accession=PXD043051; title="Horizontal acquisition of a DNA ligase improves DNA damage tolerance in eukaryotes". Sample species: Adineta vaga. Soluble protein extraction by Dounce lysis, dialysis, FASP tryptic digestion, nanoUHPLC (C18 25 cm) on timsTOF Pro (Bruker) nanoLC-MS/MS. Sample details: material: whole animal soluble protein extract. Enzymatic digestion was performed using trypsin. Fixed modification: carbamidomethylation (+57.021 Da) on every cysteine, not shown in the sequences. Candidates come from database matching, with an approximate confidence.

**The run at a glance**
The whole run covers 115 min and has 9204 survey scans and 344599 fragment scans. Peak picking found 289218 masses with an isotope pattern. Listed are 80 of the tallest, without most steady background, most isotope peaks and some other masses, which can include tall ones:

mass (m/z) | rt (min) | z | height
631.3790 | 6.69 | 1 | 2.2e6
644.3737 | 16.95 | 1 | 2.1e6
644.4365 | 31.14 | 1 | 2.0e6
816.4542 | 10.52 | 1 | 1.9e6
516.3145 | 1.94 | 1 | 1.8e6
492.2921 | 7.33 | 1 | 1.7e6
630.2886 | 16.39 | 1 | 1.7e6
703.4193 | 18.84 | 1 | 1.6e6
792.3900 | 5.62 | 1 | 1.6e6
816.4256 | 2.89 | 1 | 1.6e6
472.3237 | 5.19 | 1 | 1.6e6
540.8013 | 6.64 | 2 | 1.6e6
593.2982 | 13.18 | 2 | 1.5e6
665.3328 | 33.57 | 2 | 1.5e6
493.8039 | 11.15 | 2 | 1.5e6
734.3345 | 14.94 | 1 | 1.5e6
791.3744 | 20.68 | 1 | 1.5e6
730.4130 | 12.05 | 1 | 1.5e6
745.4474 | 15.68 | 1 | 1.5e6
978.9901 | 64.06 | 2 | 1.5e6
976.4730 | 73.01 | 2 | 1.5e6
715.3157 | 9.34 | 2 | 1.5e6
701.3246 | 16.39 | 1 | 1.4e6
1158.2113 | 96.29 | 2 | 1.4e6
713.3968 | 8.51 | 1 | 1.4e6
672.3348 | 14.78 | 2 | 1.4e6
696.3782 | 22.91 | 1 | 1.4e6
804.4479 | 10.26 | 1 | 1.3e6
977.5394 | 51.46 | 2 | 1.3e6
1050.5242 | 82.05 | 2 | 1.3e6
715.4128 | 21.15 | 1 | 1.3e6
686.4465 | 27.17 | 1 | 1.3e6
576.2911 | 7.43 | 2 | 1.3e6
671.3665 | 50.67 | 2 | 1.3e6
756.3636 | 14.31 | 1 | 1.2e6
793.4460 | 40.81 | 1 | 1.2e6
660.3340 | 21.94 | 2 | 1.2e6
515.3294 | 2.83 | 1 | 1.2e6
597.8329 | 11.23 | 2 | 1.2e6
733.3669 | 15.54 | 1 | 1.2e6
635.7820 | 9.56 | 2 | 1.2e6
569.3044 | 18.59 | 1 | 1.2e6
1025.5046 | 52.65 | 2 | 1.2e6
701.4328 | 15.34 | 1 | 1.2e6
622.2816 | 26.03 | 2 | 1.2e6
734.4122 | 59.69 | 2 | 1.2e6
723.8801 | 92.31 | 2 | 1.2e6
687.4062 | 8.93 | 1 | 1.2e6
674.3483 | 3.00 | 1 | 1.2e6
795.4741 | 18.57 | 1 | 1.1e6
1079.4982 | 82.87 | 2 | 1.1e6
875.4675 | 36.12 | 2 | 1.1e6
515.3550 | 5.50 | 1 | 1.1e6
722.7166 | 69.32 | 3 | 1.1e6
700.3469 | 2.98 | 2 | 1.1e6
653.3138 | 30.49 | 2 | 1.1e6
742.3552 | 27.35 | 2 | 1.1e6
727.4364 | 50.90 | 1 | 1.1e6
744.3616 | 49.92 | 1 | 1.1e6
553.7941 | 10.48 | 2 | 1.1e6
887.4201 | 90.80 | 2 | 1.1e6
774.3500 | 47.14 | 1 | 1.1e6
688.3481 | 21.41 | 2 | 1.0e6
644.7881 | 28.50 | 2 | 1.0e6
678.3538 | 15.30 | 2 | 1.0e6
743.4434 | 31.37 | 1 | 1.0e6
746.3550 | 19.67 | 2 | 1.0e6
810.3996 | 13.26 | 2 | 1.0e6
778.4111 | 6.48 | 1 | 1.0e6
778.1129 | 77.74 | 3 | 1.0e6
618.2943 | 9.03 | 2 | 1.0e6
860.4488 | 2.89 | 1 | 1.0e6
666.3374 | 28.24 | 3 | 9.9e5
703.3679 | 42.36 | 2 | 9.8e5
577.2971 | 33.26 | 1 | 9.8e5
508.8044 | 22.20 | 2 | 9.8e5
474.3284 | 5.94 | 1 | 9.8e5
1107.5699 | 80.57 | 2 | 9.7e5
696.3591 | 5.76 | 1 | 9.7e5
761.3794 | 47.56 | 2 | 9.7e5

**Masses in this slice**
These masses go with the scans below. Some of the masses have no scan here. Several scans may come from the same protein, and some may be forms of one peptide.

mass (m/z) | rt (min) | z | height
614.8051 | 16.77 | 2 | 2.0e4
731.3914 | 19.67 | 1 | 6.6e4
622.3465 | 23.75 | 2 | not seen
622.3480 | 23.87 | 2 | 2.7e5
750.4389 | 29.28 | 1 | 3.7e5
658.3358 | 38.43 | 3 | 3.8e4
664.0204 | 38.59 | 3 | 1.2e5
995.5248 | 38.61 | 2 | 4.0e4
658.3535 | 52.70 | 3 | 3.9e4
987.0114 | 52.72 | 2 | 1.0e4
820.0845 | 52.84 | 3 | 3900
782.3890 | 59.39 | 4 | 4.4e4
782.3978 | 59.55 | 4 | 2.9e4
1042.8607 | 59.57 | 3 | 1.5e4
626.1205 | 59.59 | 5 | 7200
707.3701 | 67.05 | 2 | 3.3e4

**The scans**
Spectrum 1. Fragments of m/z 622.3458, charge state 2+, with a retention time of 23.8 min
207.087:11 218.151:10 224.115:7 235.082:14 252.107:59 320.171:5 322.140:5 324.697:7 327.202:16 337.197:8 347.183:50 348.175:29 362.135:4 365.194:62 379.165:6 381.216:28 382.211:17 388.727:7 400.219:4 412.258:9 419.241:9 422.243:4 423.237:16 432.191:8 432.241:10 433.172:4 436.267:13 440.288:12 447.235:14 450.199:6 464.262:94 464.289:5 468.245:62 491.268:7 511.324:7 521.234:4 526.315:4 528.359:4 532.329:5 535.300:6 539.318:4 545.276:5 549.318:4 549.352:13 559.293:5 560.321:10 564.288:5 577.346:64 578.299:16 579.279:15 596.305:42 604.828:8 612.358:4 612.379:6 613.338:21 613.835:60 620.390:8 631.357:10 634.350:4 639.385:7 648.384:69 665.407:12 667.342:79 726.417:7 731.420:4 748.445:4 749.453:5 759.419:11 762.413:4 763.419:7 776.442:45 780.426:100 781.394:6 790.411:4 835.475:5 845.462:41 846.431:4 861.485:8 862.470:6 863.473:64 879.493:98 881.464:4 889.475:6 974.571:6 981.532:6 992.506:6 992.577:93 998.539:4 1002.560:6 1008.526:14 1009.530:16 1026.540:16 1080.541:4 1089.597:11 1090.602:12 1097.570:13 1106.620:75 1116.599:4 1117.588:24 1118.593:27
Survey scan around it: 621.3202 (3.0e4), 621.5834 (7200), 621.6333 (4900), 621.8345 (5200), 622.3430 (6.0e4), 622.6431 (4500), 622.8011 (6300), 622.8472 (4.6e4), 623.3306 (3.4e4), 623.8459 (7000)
Proposed peptide: HNLVLAQSYAK
How sure: confident
Protein: Aspartate aminotransferase (EDS130_LOCUS20877, A0A814QF44, Adineta ricciae)
Fragment ions: y7 780.43, y8 879.49, b4 464.26, y9 992.58, y6 667.34, y10 1106.62, b6 648.38, b8 863.47, b5 577.35, b3 365.19, y4 468.25, p-NH3^2 613.84, b2 252.11, b3-H2O 347.18, b7 776.44, y5 596.31, b8-H2O 845.46, y3 381.22, p-H2O^2 613.34, b8-H2O^2 423.24, y5-H2O 578.30, internal-NLV 327.20, b9-H2O iso1 1009.53, b9 1026.54, y5-NH3 579.28, b4-NH3 447.24, b2-NH3 235.08, b9-H2O 1008.53, a5 549.35, b10 1097.57, a4 436.27, internal-NLVL 440.29, y10-NH3 iso1 1090.60, b7-NH3 759.42, y10-NH3 1089.60, b5-NH3 560.32, b6-NH3 631.36, b8^2 432.24, y2 218.15, internal-VLAQ 412.26, a6 620.39, y8-H2O 861.49, a3 337.20, b6^2 324.70, b7^2 388.73, a2 224.12, y8-NH3 862.47, internal-AQSY 450.20, y9-H2O 974.57, internal-QSY 379.17, a8 835.48, internal-SYA 322.14, y7-H2O 762.41, a9 998.54, b10-NH3 1080.54, a7 748.45, internal-LAQS 400.22

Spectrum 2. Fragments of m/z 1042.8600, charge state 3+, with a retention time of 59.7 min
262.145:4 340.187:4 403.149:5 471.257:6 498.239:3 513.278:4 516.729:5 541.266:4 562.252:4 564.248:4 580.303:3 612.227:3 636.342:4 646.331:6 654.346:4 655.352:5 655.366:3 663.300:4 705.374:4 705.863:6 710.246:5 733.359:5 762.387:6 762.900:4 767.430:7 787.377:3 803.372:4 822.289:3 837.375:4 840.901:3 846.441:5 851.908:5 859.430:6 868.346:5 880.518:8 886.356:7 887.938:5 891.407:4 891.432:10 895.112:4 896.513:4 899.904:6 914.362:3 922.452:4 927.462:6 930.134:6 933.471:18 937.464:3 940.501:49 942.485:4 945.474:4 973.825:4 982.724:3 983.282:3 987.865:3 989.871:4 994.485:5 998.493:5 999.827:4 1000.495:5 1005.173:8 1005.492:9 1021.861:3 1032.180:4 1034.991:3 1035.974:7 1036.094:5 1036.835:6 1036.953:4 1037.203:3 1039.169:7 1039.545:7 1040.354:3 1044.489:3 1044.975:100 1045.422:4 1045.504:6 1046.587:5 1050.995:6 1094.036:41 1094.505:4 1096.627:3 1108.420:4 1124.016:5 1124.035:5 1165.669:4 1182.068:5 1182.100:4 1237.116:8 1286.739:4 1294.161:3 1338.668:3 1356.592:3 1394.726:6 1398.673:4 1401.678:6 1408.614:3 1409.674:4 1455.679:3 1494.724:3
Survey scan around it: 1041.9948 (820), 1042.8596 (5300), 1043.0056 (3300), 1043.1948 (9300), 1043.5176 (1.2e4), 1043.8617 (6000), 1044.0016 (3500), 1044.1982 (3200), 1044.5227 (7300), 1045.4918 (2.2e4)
Proposed peptide: IPENSIILFHACAHNPTGVDPRPEQWK
How sure: probable
Protein: Aspartate aminotransferase (EDS130_LOCUS20877, A0A814QF44, Adineta ricciae)
Fragment ions: y7 940.50, b20^2 1094.04, b8 880.52, y21^2 1237.12, b7 767.43, y13^2 762.39, b15^2 859.43, y19^2 1124.04, b6-H2O 636.34, b3 340.19, b6 654.35, y12^2 705.37, b5 541.27

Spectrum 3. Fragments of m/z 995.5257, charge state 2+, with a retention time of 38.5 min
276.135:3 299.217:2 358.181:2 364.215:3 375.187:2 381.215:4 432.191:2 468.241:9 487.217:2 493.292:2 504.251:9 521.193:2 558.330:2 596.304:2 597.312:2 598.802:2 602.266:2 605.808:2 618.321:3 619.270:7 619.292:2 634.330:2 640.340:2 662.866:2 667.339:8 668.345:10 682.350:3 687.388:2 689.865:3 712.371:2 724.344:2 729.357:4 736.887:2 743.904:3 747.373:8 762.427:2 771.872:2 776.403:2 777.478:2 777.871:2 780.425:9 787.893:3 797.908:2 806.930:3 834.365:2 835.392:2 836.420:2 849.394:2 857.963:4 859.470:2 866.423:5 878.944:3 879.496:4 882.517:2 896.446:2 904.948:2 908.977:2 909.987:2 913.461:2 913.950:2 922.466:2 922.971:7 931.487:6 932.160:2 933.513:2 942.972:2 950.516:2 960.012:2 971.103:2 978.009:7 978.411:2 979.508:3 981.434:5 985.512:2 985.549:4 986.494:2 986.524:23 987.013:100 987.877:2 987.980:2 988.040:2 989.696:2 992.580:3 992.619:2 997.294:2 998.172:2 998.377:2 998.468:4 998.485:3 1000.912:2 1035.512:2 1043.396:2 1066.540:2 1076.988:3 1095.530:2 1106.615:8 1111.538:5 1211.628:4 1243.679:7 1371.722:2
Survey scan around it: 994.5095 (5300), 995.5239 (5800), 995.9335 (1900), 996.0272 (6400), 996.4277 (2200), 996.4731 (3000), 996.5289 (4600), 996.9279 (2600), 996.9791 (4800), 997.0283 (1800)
Relative to scan 1, the neutral mass is about 746.36 Da heavier. The peaks in common include that scan's y3, y4, y5, y6, y7, y8, y9 and y10. Shifted by that mass: scan 1's b2 to 998.47 (b8 here), b3 to 1111.54 (b9 here).
Proposed peptide: QFVEDKHNLVLAQSYAK
How sure: confident
Protein: Aspartate aminotransferase (EDS130_LOCUS20877, A0A814QF44, Adineta ricciae)
Fragment ions: p-NH3^2 987.01, p-H2O^2 986.52, y7 780.43, y4 468.24, b4 504.25, y10 1106.62, y6 667.34, b6 747.37, y11 1243.68, b5 619.27, y16-NH3^2 922.97, y16^2 931.49, b8-NH3 981.43, b7-H2O 866.42, b9 1111.54, y3 381.22, b8 998.47, b6-H2O 729.36, y8 879.50, y15^2 857.96, b2 276.14, y9 992.58, y13^2 743.90, b16-H2O^2 913.46, b3-NH3 358.18, b4-NH3 487.22, b10-NH3^2 597.31, y5 596.30, b16^2 922.47, b16-NH3^2 913.95, b10^2 605.81, y7-H2O 762.43

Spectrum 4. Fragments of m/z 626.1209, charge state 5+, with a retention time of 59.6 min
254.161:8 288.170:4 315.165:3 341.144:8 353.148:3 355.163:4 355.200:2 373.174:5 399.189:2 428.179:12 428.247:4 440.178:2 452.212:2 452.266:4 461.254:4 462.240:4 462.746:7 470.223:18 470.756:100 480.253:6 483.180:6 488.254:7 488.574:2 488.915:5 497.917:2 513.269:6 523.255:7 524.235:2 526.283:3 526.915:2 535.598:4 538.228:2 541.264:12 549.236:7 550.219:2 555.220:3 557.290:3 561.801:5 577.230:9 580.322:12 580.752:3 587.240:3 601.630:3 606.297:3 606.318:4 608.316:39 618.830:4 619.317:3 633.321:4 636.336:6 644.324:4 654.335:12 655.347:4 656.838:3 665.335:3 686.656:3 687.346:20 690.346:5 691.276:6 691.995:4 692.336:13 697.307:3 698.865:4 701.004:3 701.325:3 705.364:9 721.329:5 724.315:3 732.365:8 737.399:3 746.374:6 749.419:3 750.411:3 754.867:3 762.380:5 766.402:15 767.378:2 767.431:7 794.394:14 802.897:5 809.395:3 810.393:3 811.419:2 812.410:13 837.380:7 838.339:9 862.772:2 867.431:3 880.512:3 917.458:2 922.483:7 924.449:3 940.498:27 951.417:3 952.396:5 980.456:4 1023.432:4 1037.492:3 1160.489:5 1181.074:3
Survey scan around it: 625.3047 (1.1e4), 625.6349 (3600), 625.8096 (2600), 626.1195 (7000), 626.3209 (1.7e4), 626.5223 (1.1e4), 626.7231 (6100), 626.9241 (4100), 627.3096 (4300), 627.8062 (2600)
The same neutral mass as scan 2, at another charge and at about the same time. The peaks in common include scan 2's b5, b6, b7, b8, y7, y12^2 and y13^2.
Proposed peptide: IPENSIILFHACAHNPTGVDPRPEQWK
How sure: probable
Protein: Aspartate aminotransferase (EDS130_LOCUS20877, A0A814QF44, Adineta ricciae)
Fragment ions: y7^2 470.76, internal-PRPEQ 608.32, y7 940.50, y5 687.35, internal-PTGVD 470.22, internal-PRPEQW 794.39, b5 541.26, b6 654.34, internal-PENS 428.18, y12^2 705.36, internal-PEN 341.14, b7 767.43, b5-H2O 523.26, y7-H2O 922.48, internal-CAHN 483.18, b6-H2O 636.34, a5 513.27, internal-TGVD 373.17, y13^2 762.38, y10^2 606.32, y7-NH3^2 462.24, y3 461.25, internal-PEQ 355.16, y11^2 656.84, internal-NSI 315.17, b8 880.51, b7-NH3 750.41, b7-H2O 749.42, internal-PTGV 355.20, b5-NH3 524.24, y22^3 862.77

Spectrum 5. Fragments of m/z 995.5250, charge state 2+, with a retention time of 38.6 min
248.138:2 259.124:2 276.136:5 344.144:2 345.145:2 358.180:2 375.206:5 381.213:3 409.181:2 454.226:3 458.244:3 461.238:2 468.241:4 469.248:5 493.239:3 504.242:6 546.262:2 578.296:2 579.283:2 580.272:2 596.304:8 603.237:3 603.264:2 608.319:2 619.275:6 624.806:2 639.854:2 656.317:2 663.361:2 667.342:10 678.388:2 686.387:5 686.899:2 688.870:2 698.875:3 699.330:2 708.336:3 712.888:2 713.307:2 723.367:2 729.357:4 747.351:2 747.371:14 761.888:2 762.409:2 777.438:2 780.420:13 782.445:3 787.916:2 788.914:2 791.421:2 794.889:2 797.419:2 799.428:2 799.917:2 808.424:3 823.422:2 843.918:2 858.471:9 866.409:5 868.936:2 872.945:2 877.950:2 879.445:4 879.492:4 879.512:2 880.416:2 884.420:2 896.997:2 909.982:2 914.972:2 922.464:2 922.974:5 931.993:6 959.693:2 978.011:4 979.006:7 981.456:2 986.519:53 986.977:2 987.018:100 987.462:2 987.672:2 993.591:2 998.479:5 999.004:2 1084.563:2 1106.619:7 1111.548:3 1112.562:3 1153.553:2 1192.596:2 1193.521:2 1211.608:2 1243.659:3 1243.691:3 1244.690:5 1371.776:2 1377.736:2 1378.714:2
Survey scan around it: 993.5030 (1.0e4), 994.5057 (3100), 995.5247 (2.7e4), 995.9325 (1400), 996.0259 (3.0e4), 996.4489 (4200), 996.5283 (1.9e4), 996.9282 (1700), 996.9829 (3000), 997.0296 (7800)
Same precursor as scan 3 and at about the same time. The peaks in common include scan 3's y3, y4, y5, y6, y7, y8, y10 and y11.
Proposed peptide: QFVEDKHNLVLAQSYAK
How sure: confident
Protein: Aspartate aminotransferase (EDS130_LOCUS20877, A0A814QF44, Adineta ricciae)
Fragment ions: p-NH3^2 987.02, p-H2O^2 986.52, b6 747.37, y7 780.42, y6 667.34, y5 596.30, y10 1106.62, b5 619.28, b4 504.24, b8 998.48, b3 375.21, y12^2 686.39, y16-NH3^2 922.97, b7-H2O 866.41, b2 276.14, b6-H2O 729.36, y8 879.49, y4 468.24, y3 381.21, y14^2 808.42, y11 1243.69, b9 1111.55, b3-NH3 358.18, y12 1371.78, b16^2 922.46, b7 884.42, b8-NH3 981.46, b15-H2O^2 877.95, y5-H2O 578.30, y14-H2O^2 799.43, y14-NH3^2 799.92, y7-H2O 762.41, a2 248.14, b10-H2O 1192.60, internal-VED 344.14, b12-H2O^2 688.87, y5-NH3 579.28, b12-NH3 1377.74

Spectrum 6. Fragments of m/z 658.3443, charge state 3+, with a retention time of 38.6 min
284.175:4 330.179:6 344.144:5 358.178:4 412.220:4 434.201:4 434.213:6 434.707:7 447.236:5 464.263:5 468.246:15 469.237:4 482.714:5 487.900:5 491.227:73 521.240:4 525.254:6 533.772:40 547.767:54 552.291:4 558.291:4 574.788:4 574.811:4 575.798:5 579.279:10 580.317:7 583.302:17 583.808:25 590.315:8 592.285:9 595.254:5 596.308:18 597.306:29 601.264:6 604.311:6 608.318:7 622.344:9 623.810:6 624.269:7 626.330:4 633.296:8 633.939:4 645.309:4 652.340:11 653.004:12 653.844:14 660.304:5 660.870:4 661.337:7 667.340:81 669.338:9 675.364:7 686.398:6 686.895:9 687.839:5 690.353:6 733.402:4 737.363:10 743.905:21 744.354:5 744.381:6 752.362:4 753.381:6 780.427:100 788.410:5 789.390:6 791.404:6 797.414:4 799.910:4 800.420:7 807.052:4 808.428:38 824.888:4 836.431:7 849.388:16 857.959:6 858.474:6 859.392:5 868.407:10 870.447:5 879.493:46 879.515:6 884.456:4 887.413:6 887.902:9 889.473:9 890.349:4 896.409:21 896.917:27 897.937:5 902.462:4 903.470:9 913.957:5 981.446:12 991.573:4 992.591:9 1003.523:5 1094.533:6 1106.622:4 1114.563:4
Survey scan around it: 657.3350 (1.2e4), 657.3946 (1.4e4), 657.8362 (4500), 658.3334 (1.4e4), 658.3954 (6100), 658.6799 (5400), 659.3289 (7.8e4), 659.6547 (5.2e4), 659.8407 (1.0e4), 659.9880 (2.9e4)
Relative to scan 5, the neutral mass is about 17.02 Da lighter. Recurring here: scan 5's y4, y5, y6, y7, y8, y10, y12^2 and y14^2. Moved by the same mass, divided by the ion's charge: scan 5's b3 to 358.18, b8 to 981.45, b9 to 1094.53, b16^2 to 913.96.
Proposed peptide: [Gln->pyro-Glu]-QFVEDKHNLVLAQSYAK
How sure: confident
Protein: Aspartate aminotransferase (EDS130_LOCUS20877, A0A814QF44, Adineta ricciae)
Fragment ions: y7 780.43, y6 667.34, b8^2 491.23, b9^2 547.77, y8 879.49, y14^2 808.43, b10^2 597.31, y13^2 743.91, y5 596.31, b7-H2O 849.39, y4 468.25, b11^2 653.84, b8 981.45, p-H2O^3 652.34, y5-NH3 579.28, y11^2 622.34, y12^2 iso1 686.90, y9 992.59, y15^2 857.96, b13-H2O^2 744.38, b13^2 753.38, a3 330.18, b9 1094.53, y12^2 686.40, internal-VED 344.14, b16^2 913.96, internal-HNLV 464.26, b8-NH3^2 482.71, b7^2 434.20, b3 358.18, y14-NH3^2 799.91, y10 1106.62

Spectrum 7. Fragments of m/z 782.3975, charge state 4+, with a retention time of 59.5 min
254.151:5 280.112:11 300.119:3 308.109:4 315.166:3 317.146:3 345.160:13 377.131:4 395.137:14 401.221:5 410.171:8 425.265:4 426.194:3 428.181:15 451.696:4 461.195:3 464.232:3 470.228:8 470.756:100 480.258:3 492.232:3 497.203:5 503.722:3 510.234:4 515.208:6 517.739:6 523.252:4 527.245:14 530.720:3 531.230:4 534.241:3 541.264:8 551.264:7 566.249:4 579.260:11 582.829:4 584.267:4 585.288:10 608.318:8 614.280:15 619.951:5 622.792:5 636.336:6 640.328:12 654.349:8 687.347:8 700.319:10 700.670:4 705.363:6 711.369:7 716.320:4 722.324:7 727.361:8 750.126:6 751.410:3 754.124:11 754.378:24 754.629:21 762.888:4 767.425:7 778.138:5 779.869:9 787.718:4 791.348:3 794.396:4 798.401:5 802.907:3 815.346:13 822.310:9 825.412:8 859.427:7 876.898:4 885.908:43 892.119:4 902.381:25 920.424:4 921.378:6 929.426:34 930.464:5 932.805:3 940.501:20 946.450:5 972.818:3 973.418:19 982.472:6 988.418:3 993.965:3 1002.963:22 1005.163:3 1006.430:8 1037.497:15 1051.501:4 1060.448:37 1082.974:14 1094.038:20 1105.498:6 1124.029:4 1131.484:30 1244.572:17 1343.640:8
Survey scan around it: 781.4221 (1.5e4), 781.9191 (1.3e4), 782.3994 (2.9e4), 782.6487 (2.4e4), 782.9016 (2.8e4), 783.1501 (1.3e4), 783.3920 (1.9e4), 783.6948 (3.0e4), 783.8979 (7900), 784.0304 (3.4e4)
Same neutral mass as scan 2, at another charge and at about the same time. Shared peaks include that scan's b5, b6, b7, b15^2, b20^2, y7, y12^2 and y19^2.
Proposed peptide: IPENSIILFHACAHNPTGVDPRPEQWK
How sure: probable
Protein: Aspartate aminotransferase (EDS130_LOCUS20877, A0A814QF44, Adineta ricciae)
Fragment ions: y7^2 470.76, y26^4 iso1 754.38, y26^4 iso2 754.63, b20^2 1094.04, y7 940.50, internal-PENS 428.18, y26^4 754.12, b6 654.35, y5 687.35, internal-PTGVD 470.23, internal-PRPEQ 608.32, b5 541.26, b15^2 859.43, b7 767.43, b6-H2O 636.34, y12^2 705.36, p-NH3^4 778.14, y16^2 946.45, y19^2 1124.03, b10^2 582.83, internal-PRPEQW 794.40, y18^3 700.67, b5-H2O 523.25, y25^3 972.82, internal-PRPE 480.26, internal-NSI 315.17, y26^3 1005.16

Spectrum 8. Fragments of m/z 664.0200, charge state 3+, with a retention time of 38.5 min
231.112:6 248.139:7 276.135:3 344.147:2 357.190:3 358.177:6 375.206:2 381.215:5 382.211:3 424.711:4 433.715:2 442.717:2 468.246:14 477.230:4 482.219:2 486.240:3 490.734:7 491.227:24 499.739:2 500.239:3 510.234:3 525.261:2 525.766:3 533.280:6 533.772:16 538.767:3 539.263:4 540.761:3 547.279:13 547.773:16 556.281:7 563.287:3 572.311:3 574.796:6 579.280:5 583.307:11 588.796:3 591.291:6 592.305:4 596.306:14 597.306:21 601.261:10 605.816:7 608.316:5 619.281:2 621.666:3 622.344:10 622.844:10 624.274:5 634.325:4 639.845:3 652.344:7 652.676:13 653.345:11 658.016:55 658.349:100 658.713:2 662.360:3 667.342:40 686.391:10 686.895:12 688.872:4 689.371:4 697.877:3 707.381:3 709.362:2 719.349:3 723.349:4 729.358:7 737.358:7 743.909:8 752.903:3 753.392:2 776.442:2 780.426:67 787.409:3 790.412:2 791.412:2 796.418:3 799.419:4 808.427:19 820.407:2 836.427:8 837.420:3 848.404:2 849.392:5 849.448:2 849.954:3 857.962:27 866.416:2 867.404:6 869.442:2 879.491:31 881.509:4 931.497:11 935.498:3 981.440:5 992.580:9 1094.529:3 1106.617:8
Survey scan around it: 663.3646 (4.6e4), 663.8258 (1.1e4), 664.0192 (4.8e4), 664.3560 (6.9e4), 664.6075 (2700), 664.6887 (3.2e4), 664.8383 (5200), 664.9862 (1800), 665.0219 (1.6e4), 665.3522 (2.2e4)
Same neutral mass as scan 3, in a different charge state and at about the same time. Recurring here: scan 3's y6, y7, y8, y9, y10, y13^2, y15^2 and y16^2.
Proposed peptide: QFVEDKHNLVLAQSYAK
How sure: confident
Protein: Aspartate aminotransferase (EDS130_LOCUS20877, A0A814QF44, Adineta ricciae)
Fragment ions: p-NH3^3 658.35, y7 780.43, p-H2O^3 658.02, y6 667.34, y8 879.49, y15^2 857.96, b8-NH3^2 491.23, b10-NH3^2 597.31, y14^2 808.43, b9-NH3^2 547.77, y5 596.31, y4 468.25, b9-H2O^2 547.28, y12^2 iso1 686.90, y16^2 931.50, y12^2 686.39, y11^2 iso1 622.84, b5-H2O 601.26, y11^2 622.34, y9 992.58, y10 1106.62, y13^2 743.91, a2 248.14, b6-H2O 729.36, b8-H2O^2 490.73, b9^2 556.28, b10^2 605.82, b3-NH3 358.18, b7-NH3 867.40, y5-NH3 579.28, y3 381.22, b8-NH3 981.44, b12-NH3^2 689.37, y14-H2O^2 799.42, b12-H2O^2 688.87, internal-EDKH 510.23, b3-H2O 357.19, b4-H2O 486.24, b11^2 662.36, b9-NH3 1094.53, b12^2 697.88, y15-NH3^2 iso1 849.95, y15^3 572.31, b2 276.14, b14-H2O^2 796.42, b13-H2O^2 752.90, internal-VED 344.15, b5 619.28, y15-NH3^2 849.45, b7-H2O 866.42, b3 375.21, b13-NH3^2 753.39, b8^2 499.74, b7-H2O^2 433.72, b7^2 442.72

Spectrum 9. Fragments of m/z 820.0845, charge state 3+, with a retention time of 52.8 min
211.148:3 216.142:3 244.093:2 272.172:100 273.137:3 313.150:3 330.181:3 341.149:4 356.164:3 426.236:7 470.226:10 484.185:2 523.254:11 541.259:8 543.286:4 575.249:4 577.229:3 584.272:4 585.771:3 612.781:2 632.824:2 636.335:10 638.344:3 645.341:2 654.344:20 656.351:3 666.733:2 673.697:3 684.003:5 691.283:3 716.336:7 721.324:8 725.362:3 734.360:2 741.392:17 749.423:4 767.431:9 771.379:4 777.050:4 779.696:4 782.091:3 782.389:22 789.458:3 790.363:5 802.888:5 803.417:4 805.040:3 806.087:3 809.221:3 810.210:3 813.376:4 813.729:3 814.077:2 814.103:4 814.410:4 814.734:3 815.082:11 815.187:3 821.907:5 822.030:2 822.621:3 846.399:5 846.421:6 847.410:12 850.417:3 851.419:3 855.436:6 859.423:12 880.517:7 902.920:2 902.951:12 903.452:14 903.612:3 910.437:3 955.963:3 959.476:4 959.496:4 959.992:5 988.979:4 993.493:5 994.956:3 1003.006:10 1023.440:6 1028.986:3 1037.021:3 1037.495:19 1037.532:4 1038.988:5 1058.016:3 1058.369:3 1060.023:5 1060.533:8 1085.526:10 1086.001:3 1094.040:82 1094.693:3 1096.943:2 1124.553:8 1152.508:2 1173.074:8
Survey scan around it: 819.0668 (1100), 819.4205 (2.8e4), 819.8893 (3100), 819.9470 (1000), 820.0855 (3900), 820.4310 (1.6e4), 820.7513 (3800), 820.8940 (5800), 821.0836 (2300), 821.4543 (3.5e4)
Against scan 2, this peptide measures about 668.33 Da lighter. Shared peaks include scan 2's b5, b6, b7, b8, b15^2 and b20^2. Moved by the same mass, divided by the ion's charge: scan 2's y7 to 272.17 (y2 here), y21^2 to 902.95 (y16^2 here).
Proposed peptide: IPENSIILFHACAHNPTGVDPR
How sure: confident
Protein: Aspartate aminotransferase (EDS130_LOCUS20877, A0A814QF44, Adineta ricciae)
Fragment ions: y2 272.17, b20^2 1094.04, y21^3 782.39, b6 654.34, y7 741.39, y16^2 iso1 903.45, y16^2 902.95, b15^2 859.42, b5-H2O 523.25, b6-H2O 636.34, internal-PTGVD 470.23, b20-NH3^2 1085.53, y18^2 1003.01, b7 767.43, b5 541.26, y21^2 1173.07, y20^2 1124.55, y19^2 iso1 1060.53, y13^2 716.34, b8 880.52, y8 855.44, y17^2 iso1 959.99, y15^2 846.40, y19^2 1060.02, p-NH3^3 814.41, y5 543.29, internal-PEN 341.15, y17^2 959.50, b7-H2O 749.42, b13-NH3^2 725.36, internal-NPT 313.15, b15-H2O^2 850.42, b2 211.15, internal-EN 244.09, p-H2O^3 814.08

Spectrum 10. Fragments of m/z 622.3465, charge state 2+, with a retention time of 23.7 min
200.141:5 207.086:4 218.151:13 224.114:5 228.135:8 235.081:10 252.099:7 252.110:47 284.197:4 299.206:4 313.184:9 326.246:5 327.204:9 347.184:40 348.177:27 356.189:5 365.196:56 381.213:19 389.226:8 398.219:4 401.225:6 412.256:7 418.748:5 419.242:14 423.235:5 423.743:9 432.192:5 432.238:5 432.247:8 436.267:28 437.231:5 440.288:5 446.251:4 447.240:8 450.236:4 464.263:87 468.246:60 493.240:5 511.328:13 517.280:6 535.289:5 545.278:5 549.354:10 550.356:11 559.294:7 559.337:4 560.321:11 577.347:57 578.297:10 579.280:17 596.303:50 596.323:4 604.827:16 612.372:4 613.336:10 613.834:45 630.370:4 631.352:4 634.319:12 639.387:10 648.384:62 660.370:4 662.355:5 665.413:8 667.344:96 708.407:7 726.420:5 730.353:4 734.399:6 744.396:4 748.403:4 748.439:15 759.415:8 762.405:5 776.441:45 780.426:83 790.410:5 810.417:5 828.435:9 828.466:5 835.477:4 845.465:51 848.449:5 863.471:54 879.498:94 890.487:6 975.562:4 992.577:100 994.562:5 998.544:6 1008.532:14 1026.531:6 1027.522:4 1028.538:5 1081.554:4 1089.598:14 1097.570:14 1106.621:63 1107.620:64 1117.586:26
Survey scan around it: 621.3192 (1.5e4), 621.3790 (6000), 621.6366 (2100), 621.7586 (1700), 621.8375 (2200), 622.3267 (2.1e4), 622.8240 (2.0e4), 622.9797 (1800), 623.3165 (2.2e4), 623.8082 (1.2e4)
The same precursor as scan 1 and at about the same time. Recurring here: that scan's y3, y4, y5, y6, y7, y8, y9 and y10.
Proposed peptide: HNLVLAQSYAK
How sure: confident
Protein: Aspartate aminotransferase (EDS130_LOCUS20877, A0A814QF44, Adineta ricciae)
Fragment ions: y9 992.58, y6 667.34, y8 879.50, b4 464.26, y7 780.43, y10 iso1 1107.62, y10 1106.62, b6 648.38, y4 468.25, b5 577.35, b3 365.20, b8 863.47, b8-H2O 845.47, y5 596.30, b2 252.11, b7 776.44, p-NH3^2 613.83, b3-H2O 347.18, a4 436.27, y3 381.21, y5-NH3 579.28, b9-H2O 1008.53, y10-NH3 1089.60, b10 1097.57, y2 218.15, b5-NH3 560.32, p-H2O^2 613.34, a5 549.35, b2-NH3 235.08, y5-H2O 578.30, internal-NLV 327.20, b7-NH3 759.42, internal-NL 228.14, b4-NH3 447.24, internal-VLAQ 412.26, a9 998.54, b9 1026.53, b8^2 432.24, internal-NLVL 440.29, internal-LVL 326.25, a2 224.11, y7-H2O 762.41, y2-H2O 200.14, b8-H2O^2 423.24, a8 835.48, b4-H2O 446.25, y9-NH3 975.56, y4-H2O 450.24, internal-VLA 284.20, b6-H2O 630.37, b6-NH3 631.35, b5-H2O 559.34

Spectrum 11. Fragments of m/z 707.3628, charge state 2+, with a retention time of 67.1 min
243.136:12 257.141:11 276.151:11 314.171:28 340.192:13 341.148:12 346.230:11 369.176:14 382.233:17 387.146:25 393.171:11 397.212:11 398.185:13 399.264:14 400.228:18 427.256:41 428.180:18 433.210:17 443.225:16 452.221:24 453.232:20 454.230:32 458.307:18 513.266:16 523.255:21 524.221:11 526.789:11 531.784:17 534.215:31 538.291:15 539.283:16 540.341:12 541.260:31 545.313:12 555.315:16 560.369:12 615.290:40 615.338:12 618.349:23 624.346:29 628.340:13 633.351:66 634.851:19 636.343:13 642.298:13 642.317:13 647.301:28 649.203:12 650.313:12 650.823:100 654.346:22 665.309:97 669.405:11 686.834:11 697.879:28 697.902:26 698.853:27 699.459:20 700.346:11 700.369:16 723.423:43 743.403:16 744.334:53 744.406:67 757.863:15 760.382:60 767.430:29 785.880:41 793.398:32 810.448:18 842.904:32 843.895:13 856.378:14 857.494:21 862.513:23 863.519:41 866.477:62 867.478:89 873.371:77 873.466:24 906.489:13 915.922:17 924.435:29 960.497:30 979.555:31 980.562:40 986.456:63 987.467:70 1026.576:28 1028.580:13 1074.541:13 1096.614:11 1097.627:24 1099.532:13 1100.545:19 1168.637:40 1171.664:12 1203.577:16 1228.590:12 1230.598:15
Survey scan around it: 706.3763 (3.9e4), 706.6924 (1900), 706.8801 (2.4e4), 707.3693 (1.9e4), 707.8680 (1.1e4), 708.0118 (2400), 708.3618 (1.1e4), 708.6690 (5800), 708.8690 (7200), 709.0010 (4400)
Against scan 9, the neutral mass is about 1044.52 Da lighter. Recurring here: that scan's b5, b6 and b7. Moved by the same mass, divided by the ion's charge: that scan's y21^2 to 650.82 (y11^2 here).
Proposed peptide: IPENSIILFHAC
How sure: confident
Protein: Aspartate aminotransferase (EDS130_LOCUS20877, A0A814QF44, Adineta ricciae)
Fragment ions: y11^2 650.82, y6 760.38, b4 454.23, y4 534.22, b5 541.26, y8 960.50, b7 767.43, y5 647.30, p-NH3^2 698.85, y3 387.15, y7 873.47, b11^2 618.35, b8-H2O 862.51, b6 654.35, b5-H2O 523.26, internal-PENS 428.18, y10 1203.58, a5 513.27, y9 1074.54, b6-H2O 636.34, internal-PEN 341.15

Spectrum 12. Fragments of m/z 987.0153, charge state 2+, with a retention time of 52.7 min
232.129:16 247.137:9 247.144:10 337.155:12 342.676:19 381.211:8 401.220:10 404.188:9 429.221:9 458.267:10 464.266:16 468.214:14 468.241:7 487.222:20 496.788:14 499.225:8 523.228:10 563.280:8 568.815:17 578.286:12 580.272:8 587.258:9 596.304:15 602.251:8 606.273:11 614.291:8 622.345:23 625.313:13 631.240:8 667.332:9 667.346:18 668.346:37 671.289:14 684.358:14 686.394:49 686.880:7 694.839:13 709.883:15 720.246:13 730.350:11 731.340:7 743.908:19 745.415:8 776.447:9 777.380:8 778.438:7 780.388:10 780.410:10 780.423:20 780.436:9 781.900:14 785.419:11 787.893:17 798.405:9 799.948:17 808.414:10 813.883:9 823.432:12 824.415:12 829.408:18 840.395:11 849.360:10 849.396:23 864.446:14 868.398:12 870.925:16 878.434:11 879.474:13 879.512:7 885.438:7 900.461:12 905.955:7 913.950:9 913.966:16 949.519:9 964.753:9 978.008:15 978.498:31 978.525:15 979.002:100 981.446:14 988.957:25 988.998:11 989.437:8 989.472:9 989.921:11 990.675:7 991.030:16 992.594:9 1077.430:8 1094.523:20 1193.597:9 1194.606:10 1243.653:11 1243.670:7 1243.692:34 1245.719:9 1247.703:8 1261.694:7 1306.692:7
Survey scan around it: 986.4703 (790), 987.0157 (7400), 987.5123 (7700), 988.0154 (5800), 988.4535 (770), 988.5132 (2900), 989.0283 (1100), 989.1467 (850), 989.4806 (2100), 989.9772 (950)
The same neutral mass as scan 6, at another charge, but 14 min later. The peaks in common include that scan's y5, y6, y7, y9, y11^2, y12^2, y13^2 and y14^2.
Proposed peptide: [Gln->pyro-Glu]-QFVEDKHNLVLAQSYAK
How sure: confident
Protein: Aspartate aminotransferase (EDS130_LOCUS20877, A0A814QF44, Adineta ricciae)
Fragment ions: y12^2 686.39, p-NH3^2 978.50, y11^2 622.35, b7-H2O 849.40, y7 780.42, b9 1094.52, b4 487.22, y13^2 743.91, y6 667.35, b14-H2O^2 787.89, internal-HNLV 464.27, y5 596.30, p-H2O^2 978.01, b8 981.45, y9^2 496.79, y5-H2O 578.29, b15^2 878.43, b6 730.35, y14^2 808.41, b10 iso1 1194.61, b10 1193.60, y9 992.59, b16^2 913.95, y3 381.21, b5 602.25, y4 468.24, y11 1243.67, b11 1306.69

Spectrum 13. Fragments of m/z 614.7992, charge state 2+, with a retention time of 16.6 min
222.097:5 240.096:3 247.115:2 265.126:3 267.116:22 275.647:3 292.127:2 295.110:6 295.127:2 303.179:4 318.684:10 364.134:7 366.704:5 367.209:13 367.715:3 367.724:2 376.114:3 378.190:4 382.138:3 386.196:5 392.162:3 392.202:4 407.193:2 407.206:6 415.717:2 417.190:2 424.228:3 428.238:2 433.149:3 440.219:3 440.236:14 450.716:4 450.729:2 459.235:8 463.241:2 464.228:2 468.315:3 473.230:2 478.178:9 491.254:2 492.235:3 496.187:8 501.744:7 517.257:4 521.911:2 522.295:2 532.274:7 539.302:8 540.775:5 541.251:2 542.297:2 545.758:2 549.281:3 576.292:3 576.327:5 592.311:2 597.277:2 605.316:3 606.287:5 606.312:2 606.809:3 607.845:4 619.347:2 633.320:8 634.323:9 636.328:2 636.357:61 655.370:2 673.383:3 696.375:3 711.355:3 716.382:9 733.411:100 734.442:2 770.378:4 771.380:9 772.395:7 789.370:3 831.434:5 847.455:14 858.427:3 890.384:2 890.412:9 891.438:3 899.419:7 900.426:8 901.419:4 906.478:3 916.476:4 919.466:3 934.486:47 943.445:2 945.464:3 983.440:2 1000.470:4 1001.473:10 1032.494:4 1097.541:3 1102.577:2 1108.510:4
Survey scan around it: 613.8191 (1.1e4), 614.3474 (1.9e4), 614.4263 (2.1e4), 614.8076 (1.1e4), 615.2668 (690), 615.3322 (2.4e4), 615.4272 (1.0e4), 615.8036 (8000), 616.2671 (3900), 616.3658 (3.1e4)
Proposed peptide: MYSNPPVHGAR
How sure: confident
Protein: Aspartate aminotransferase (EDS130_LOCUS20877, A0A814QF44, Adineta ricciae)
Fragment ions: y7 733.41, y6 636.36, y9 934.49, a2 267.12, y4 440.24, y8 847.46, y7^2 367.21, y6^2 318.68, b4-H2O 478.18, y7-NH3 716.38, y9-NH3^2 459.24, y5 539.30, b4 496.19, b3-H2O 364.13, b2 295.11, y10-NH3^2 540.78, p-NH3^2 606.29, y3 303.18, y9-H2O 916.48, b3 382.14, b7 789.37, y10^2 549.28, y10 1097.54, y8^2 424.23, y8-NH3^2 415.72, b9 983.44

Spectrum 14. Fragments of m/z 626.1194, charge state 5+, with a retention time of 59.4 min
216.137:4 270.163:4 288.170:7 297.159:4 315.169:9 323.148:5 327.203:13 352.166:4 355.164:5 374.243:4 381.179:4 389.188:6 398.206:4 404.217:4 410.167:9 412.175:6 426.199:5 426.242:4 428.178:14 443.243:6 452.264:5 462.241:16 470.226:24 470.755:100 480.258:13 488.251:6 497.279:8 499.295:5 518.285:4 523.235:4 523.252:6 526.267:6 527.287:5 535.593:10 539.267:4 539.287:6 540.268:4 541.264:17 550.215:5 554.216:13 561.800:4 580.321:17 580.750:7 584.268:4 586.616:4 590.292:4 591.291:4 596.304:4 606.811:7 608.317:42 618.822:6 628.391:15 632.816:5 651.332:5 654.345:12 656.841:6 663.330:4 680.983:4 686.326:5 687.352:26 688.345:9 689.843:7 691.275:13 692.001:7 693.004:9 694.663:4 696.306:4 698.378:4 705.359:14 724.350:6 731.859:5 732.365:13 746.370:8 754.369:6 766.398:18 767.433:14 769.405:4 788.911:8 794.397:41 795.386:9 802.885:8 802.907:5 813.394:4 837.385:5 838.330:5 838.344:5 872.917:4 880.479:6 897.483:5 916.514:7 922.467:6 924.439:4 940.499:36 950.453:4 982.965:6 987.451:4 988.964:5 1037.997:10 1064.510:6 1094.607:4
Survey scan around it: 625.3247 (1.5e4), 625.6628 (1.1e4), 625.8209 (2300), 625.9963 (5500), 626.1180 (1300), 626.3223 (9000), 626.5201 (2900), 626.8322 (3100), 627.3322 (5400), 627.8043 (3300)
The same neutral mass as scan 7, at another charge and at about the same time. The peaks in common include scan 7's b5, b6, b7, y5, y7, y7^2 and y12^2.
Proposed peptide: IPENSIILFHACAHNPTGVDPRPEQWK
How sure: probable
Protein: Aspartate aminotransferase (EDS130_LOCUS20877, A0A814QF44, Adineta ricciae)
Fragment ions: y7^2 470.76, internal-PRPEQ 608.32, internal-PRPEQW 794.40, y7 940.50, y5 687.35, internal-PTGVD 470.23, b5 541.26, y7-NH3^2 462.24, y12^2 705.36, b7 767.43, internal-PENS 428.18, internal-PRPE 480.26, b6 654.35, internal-NSI 315.17, b12-NH3^2 689.84, y11^2 656.84, y3-H2O 443.24, b5-H2O 523.25, internal-PEQ 355.16, internal-AHN 323.15, internal-NSI-H2O 297.16, internal-ILF 374.24, y4 590.29

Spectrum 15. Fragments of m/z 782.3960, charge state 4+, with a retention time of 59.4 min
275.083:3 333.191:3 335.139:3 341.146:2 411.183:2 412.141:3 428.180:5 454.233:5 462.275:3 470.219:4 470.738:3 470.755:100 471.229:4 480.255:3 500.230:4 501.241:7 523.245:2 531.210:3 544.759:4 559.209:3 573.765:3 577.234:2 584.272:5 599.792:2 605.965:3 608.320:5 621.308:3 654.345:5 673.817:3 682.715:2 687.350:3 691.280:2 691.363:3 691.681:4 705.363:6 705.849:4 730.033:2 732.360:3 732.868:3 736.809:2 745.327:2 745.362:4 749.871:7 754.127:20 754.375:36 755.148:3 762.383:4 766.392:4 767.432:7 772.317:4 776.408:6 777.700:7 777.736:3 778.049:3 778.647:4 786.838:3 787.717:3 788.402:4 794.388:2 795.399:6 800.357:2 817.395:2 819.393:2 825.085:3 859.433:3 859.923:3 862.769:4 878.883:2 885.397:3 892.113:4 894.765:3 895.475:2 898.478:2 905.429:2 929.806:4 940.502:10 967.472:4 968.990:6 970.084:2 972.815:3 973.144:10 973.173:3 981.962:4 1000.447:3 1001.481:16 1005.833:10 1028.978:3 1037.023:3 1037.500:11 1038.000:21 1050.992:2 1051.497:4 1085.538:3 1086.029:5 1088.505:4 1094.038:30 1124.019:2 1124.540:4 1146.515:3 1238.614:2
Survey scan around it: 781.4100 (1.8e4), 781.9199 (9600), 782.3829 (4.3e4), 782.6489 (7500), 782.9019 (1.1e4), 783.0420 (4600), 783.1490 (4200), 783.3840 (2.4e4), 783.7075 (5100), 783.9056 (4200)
Same neutral mass as scan 2, in a different charge state and at about the same time. Shared peaks include that scan's b6, b7, b15^2, b20^2, y7, y12^2, y13^2 and y19^2.
Proposed peptide: IPENSIILFHACAHNPTGVDPRPEQWK
How sure: confident
Protein: Aspartate aminotransferase (EDS130_LOCUS20877, A0A814QF44, Adineta ricciae)
Fragment ions: y7^2 470.76, y26^4 iso1 754.38, b20^2 1094.04, y26^4 754.13, y8-H2O 1037.50, y7 940.50, y25^3 iso1 973.14, b7 767.43, y12^2 705.36, b6 654.35, b4 454.23, internal-PENS 428.18, internal-PRPEQ 608.32, y24^3 929.81, y22^3 862.77, y17^2 981.96, y13^2 762.38, internal-PRPE 480.26, y25^3 972.82, y21^3 825.09, b20-NH3^2 1085.54, b15^2 859.43, b19^3 691.36, y2 333.19, y5 687.35, internal-PEN 341.15, y19^2 1124.02, b5-H2O 523.25

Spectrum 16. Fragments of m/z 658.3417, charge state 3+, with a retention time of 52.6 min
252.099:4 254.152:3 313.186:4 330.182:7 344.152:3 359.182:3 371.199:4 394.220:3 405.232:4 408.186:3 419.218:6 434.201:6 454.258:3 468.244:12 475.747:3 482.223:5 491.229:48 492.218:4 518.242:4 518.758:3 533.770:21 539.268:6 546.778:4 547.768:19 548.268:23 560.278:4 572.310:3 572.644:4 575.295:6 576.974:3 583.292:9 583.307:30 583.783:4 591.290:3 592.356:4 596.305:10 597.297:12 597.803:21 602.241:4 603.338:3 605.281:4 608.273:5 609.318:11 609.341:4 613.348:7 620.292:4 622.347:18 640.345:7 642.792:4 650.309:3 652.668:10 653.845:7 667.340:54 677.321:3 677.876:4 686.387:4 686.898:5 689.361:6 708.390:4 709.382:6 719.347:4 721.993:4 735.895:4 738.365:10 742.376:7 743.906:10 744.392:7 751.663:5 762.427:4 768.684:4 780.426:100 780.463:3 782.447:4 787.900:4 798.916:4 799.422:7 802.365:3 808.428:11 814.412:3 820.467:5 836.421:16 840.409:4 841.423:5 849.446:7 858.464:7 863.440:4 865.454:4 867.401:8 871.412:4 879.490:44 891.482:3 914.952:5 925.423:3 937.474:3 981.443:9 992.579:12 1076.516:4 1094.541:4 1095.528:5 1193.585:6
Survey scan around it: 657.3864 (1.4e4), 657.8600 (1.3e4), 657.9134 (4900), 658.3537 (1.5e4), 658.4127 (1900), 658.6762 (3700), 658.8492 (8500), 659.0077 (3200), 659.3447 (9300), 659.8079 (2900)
The same precursor as scan 6, but 14 min later. Recurring here: scan 6's y6, y7, y8, y9, y11^2, y12^2, y13^2 and y14^2.
Proposed peptide: [Gln->pyro-Glu]-QFVEDKHNLVLAQSYAK
How sure: confident
Protein: Aspartate aminotransferase (EDS130_LOCUS20877, A0A814QF44, Adineta ricciae)
Fragment ions: y7 780.43, y6 667.34, b8^2 491.23, y8 879.49, b9^2 iso1 548.27, b9^2 547.77, y11^2 622.35, y4 468.24, b10^2 597.30, y9 992.58, y14^2 808.43, y13^2 743.91, p-NH3^3 652.67, y5 596.31, b8 981.44, b7 867.40, y11-H2O^2 613.35, y15-NH3^2 849.45, b13-H2O^2 744.39, b11^2 653.85, a3 330.18, y14-H2O^2 799.42, b7^2 434.20, b12^2 689.36, b10 1193.59, b8-H2O^2 482.22, b9 1094.54, y12^2 686.39, y15^3 iso1 572.64, internal-LAQ 313.19, y12-NH3^2 677.88, b9-H2O 1076.52, b14-H2O^2 787.90, b5 602.24, y7-H2O 762.43, y6-NH3 650.31, y15^3 572.31

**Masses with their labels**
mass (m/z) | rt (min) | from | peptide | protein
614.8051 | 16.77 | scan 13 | MYSNPPVHGAR | Aspartate aminotransferase (A0A814QF44)
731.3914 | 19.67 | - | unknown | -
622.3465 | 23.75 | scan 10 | HNLVLAQSYAK | Aspartate aminotransferase (A0A814QF44)
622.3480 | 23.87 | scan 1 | HNLVLAQSYAK | Aspartate aminotransferase (A0A814QF44)
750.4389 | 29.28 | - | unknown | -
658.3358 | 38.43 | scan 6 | [Gln->pyro-Glu]-QFVEDKHNLVLAQSYAK | Aspartate aminotransferase (A0A814QF44)
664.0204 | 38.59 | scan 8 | QFVEDKHNLVLAQSYAK | Aspartate aminotransferase (A0A814QF44)
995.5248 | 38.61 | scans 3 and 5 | QFVEDKHNLVLAQSYAK | Aspartate aminotransferase (A0A814QF44)
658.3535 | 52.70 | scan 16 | [Gln->pyro-Glu]-QFVEDKHNLVLAQSYAK | Aspartate aminotransferase (A0A814QF44)
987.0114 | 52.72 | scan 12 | [Gln->pyro-Glu]-QFVEDKHNLVLAQSYAK | Aspartate aminotransferase (A0A814QF44)
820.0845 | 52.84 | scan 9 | IPENSIILFHACAHNPTGVDPR | Aspartate aminotransferase (A0A814QF44)
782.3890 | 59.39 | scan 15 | IPENSIILFHACAHNPTGVDPRPEQWK | Aspartate aminotransferase (A0A814QF44)
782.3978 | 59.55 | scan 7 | IPENSIILFHACAHNPTGVDPRPEQWK | Aspartate aminotransferase (A0A814QF44)
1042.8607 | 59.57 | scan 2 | IPENSIILFHACAHNPTGVDPRPEQWK | Aspartate aminotransferase (A0A814QF44)
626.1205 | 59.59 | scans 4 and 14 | IPENSIILFHACAHNPTGVDPRPEQWK | Aspartate aminotransferase (A0A814QF44)
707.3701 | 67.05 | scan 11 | IPENSIILFHAC | Aspartate aminotransferase (A0A814QF44)

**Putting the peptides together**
- Scans 1, 2, 3, 4, 5, 6, 7, 8, 9, 10, 11, 12, 13, 14, 15 and 16: 6 peptides of Aspartate aminotransferase (EDS130_LOCUS20877, A0A814QF44, Adineta ricciae). These scans cover residues 227-253, 289-305 and 341-351 of its 456 residues.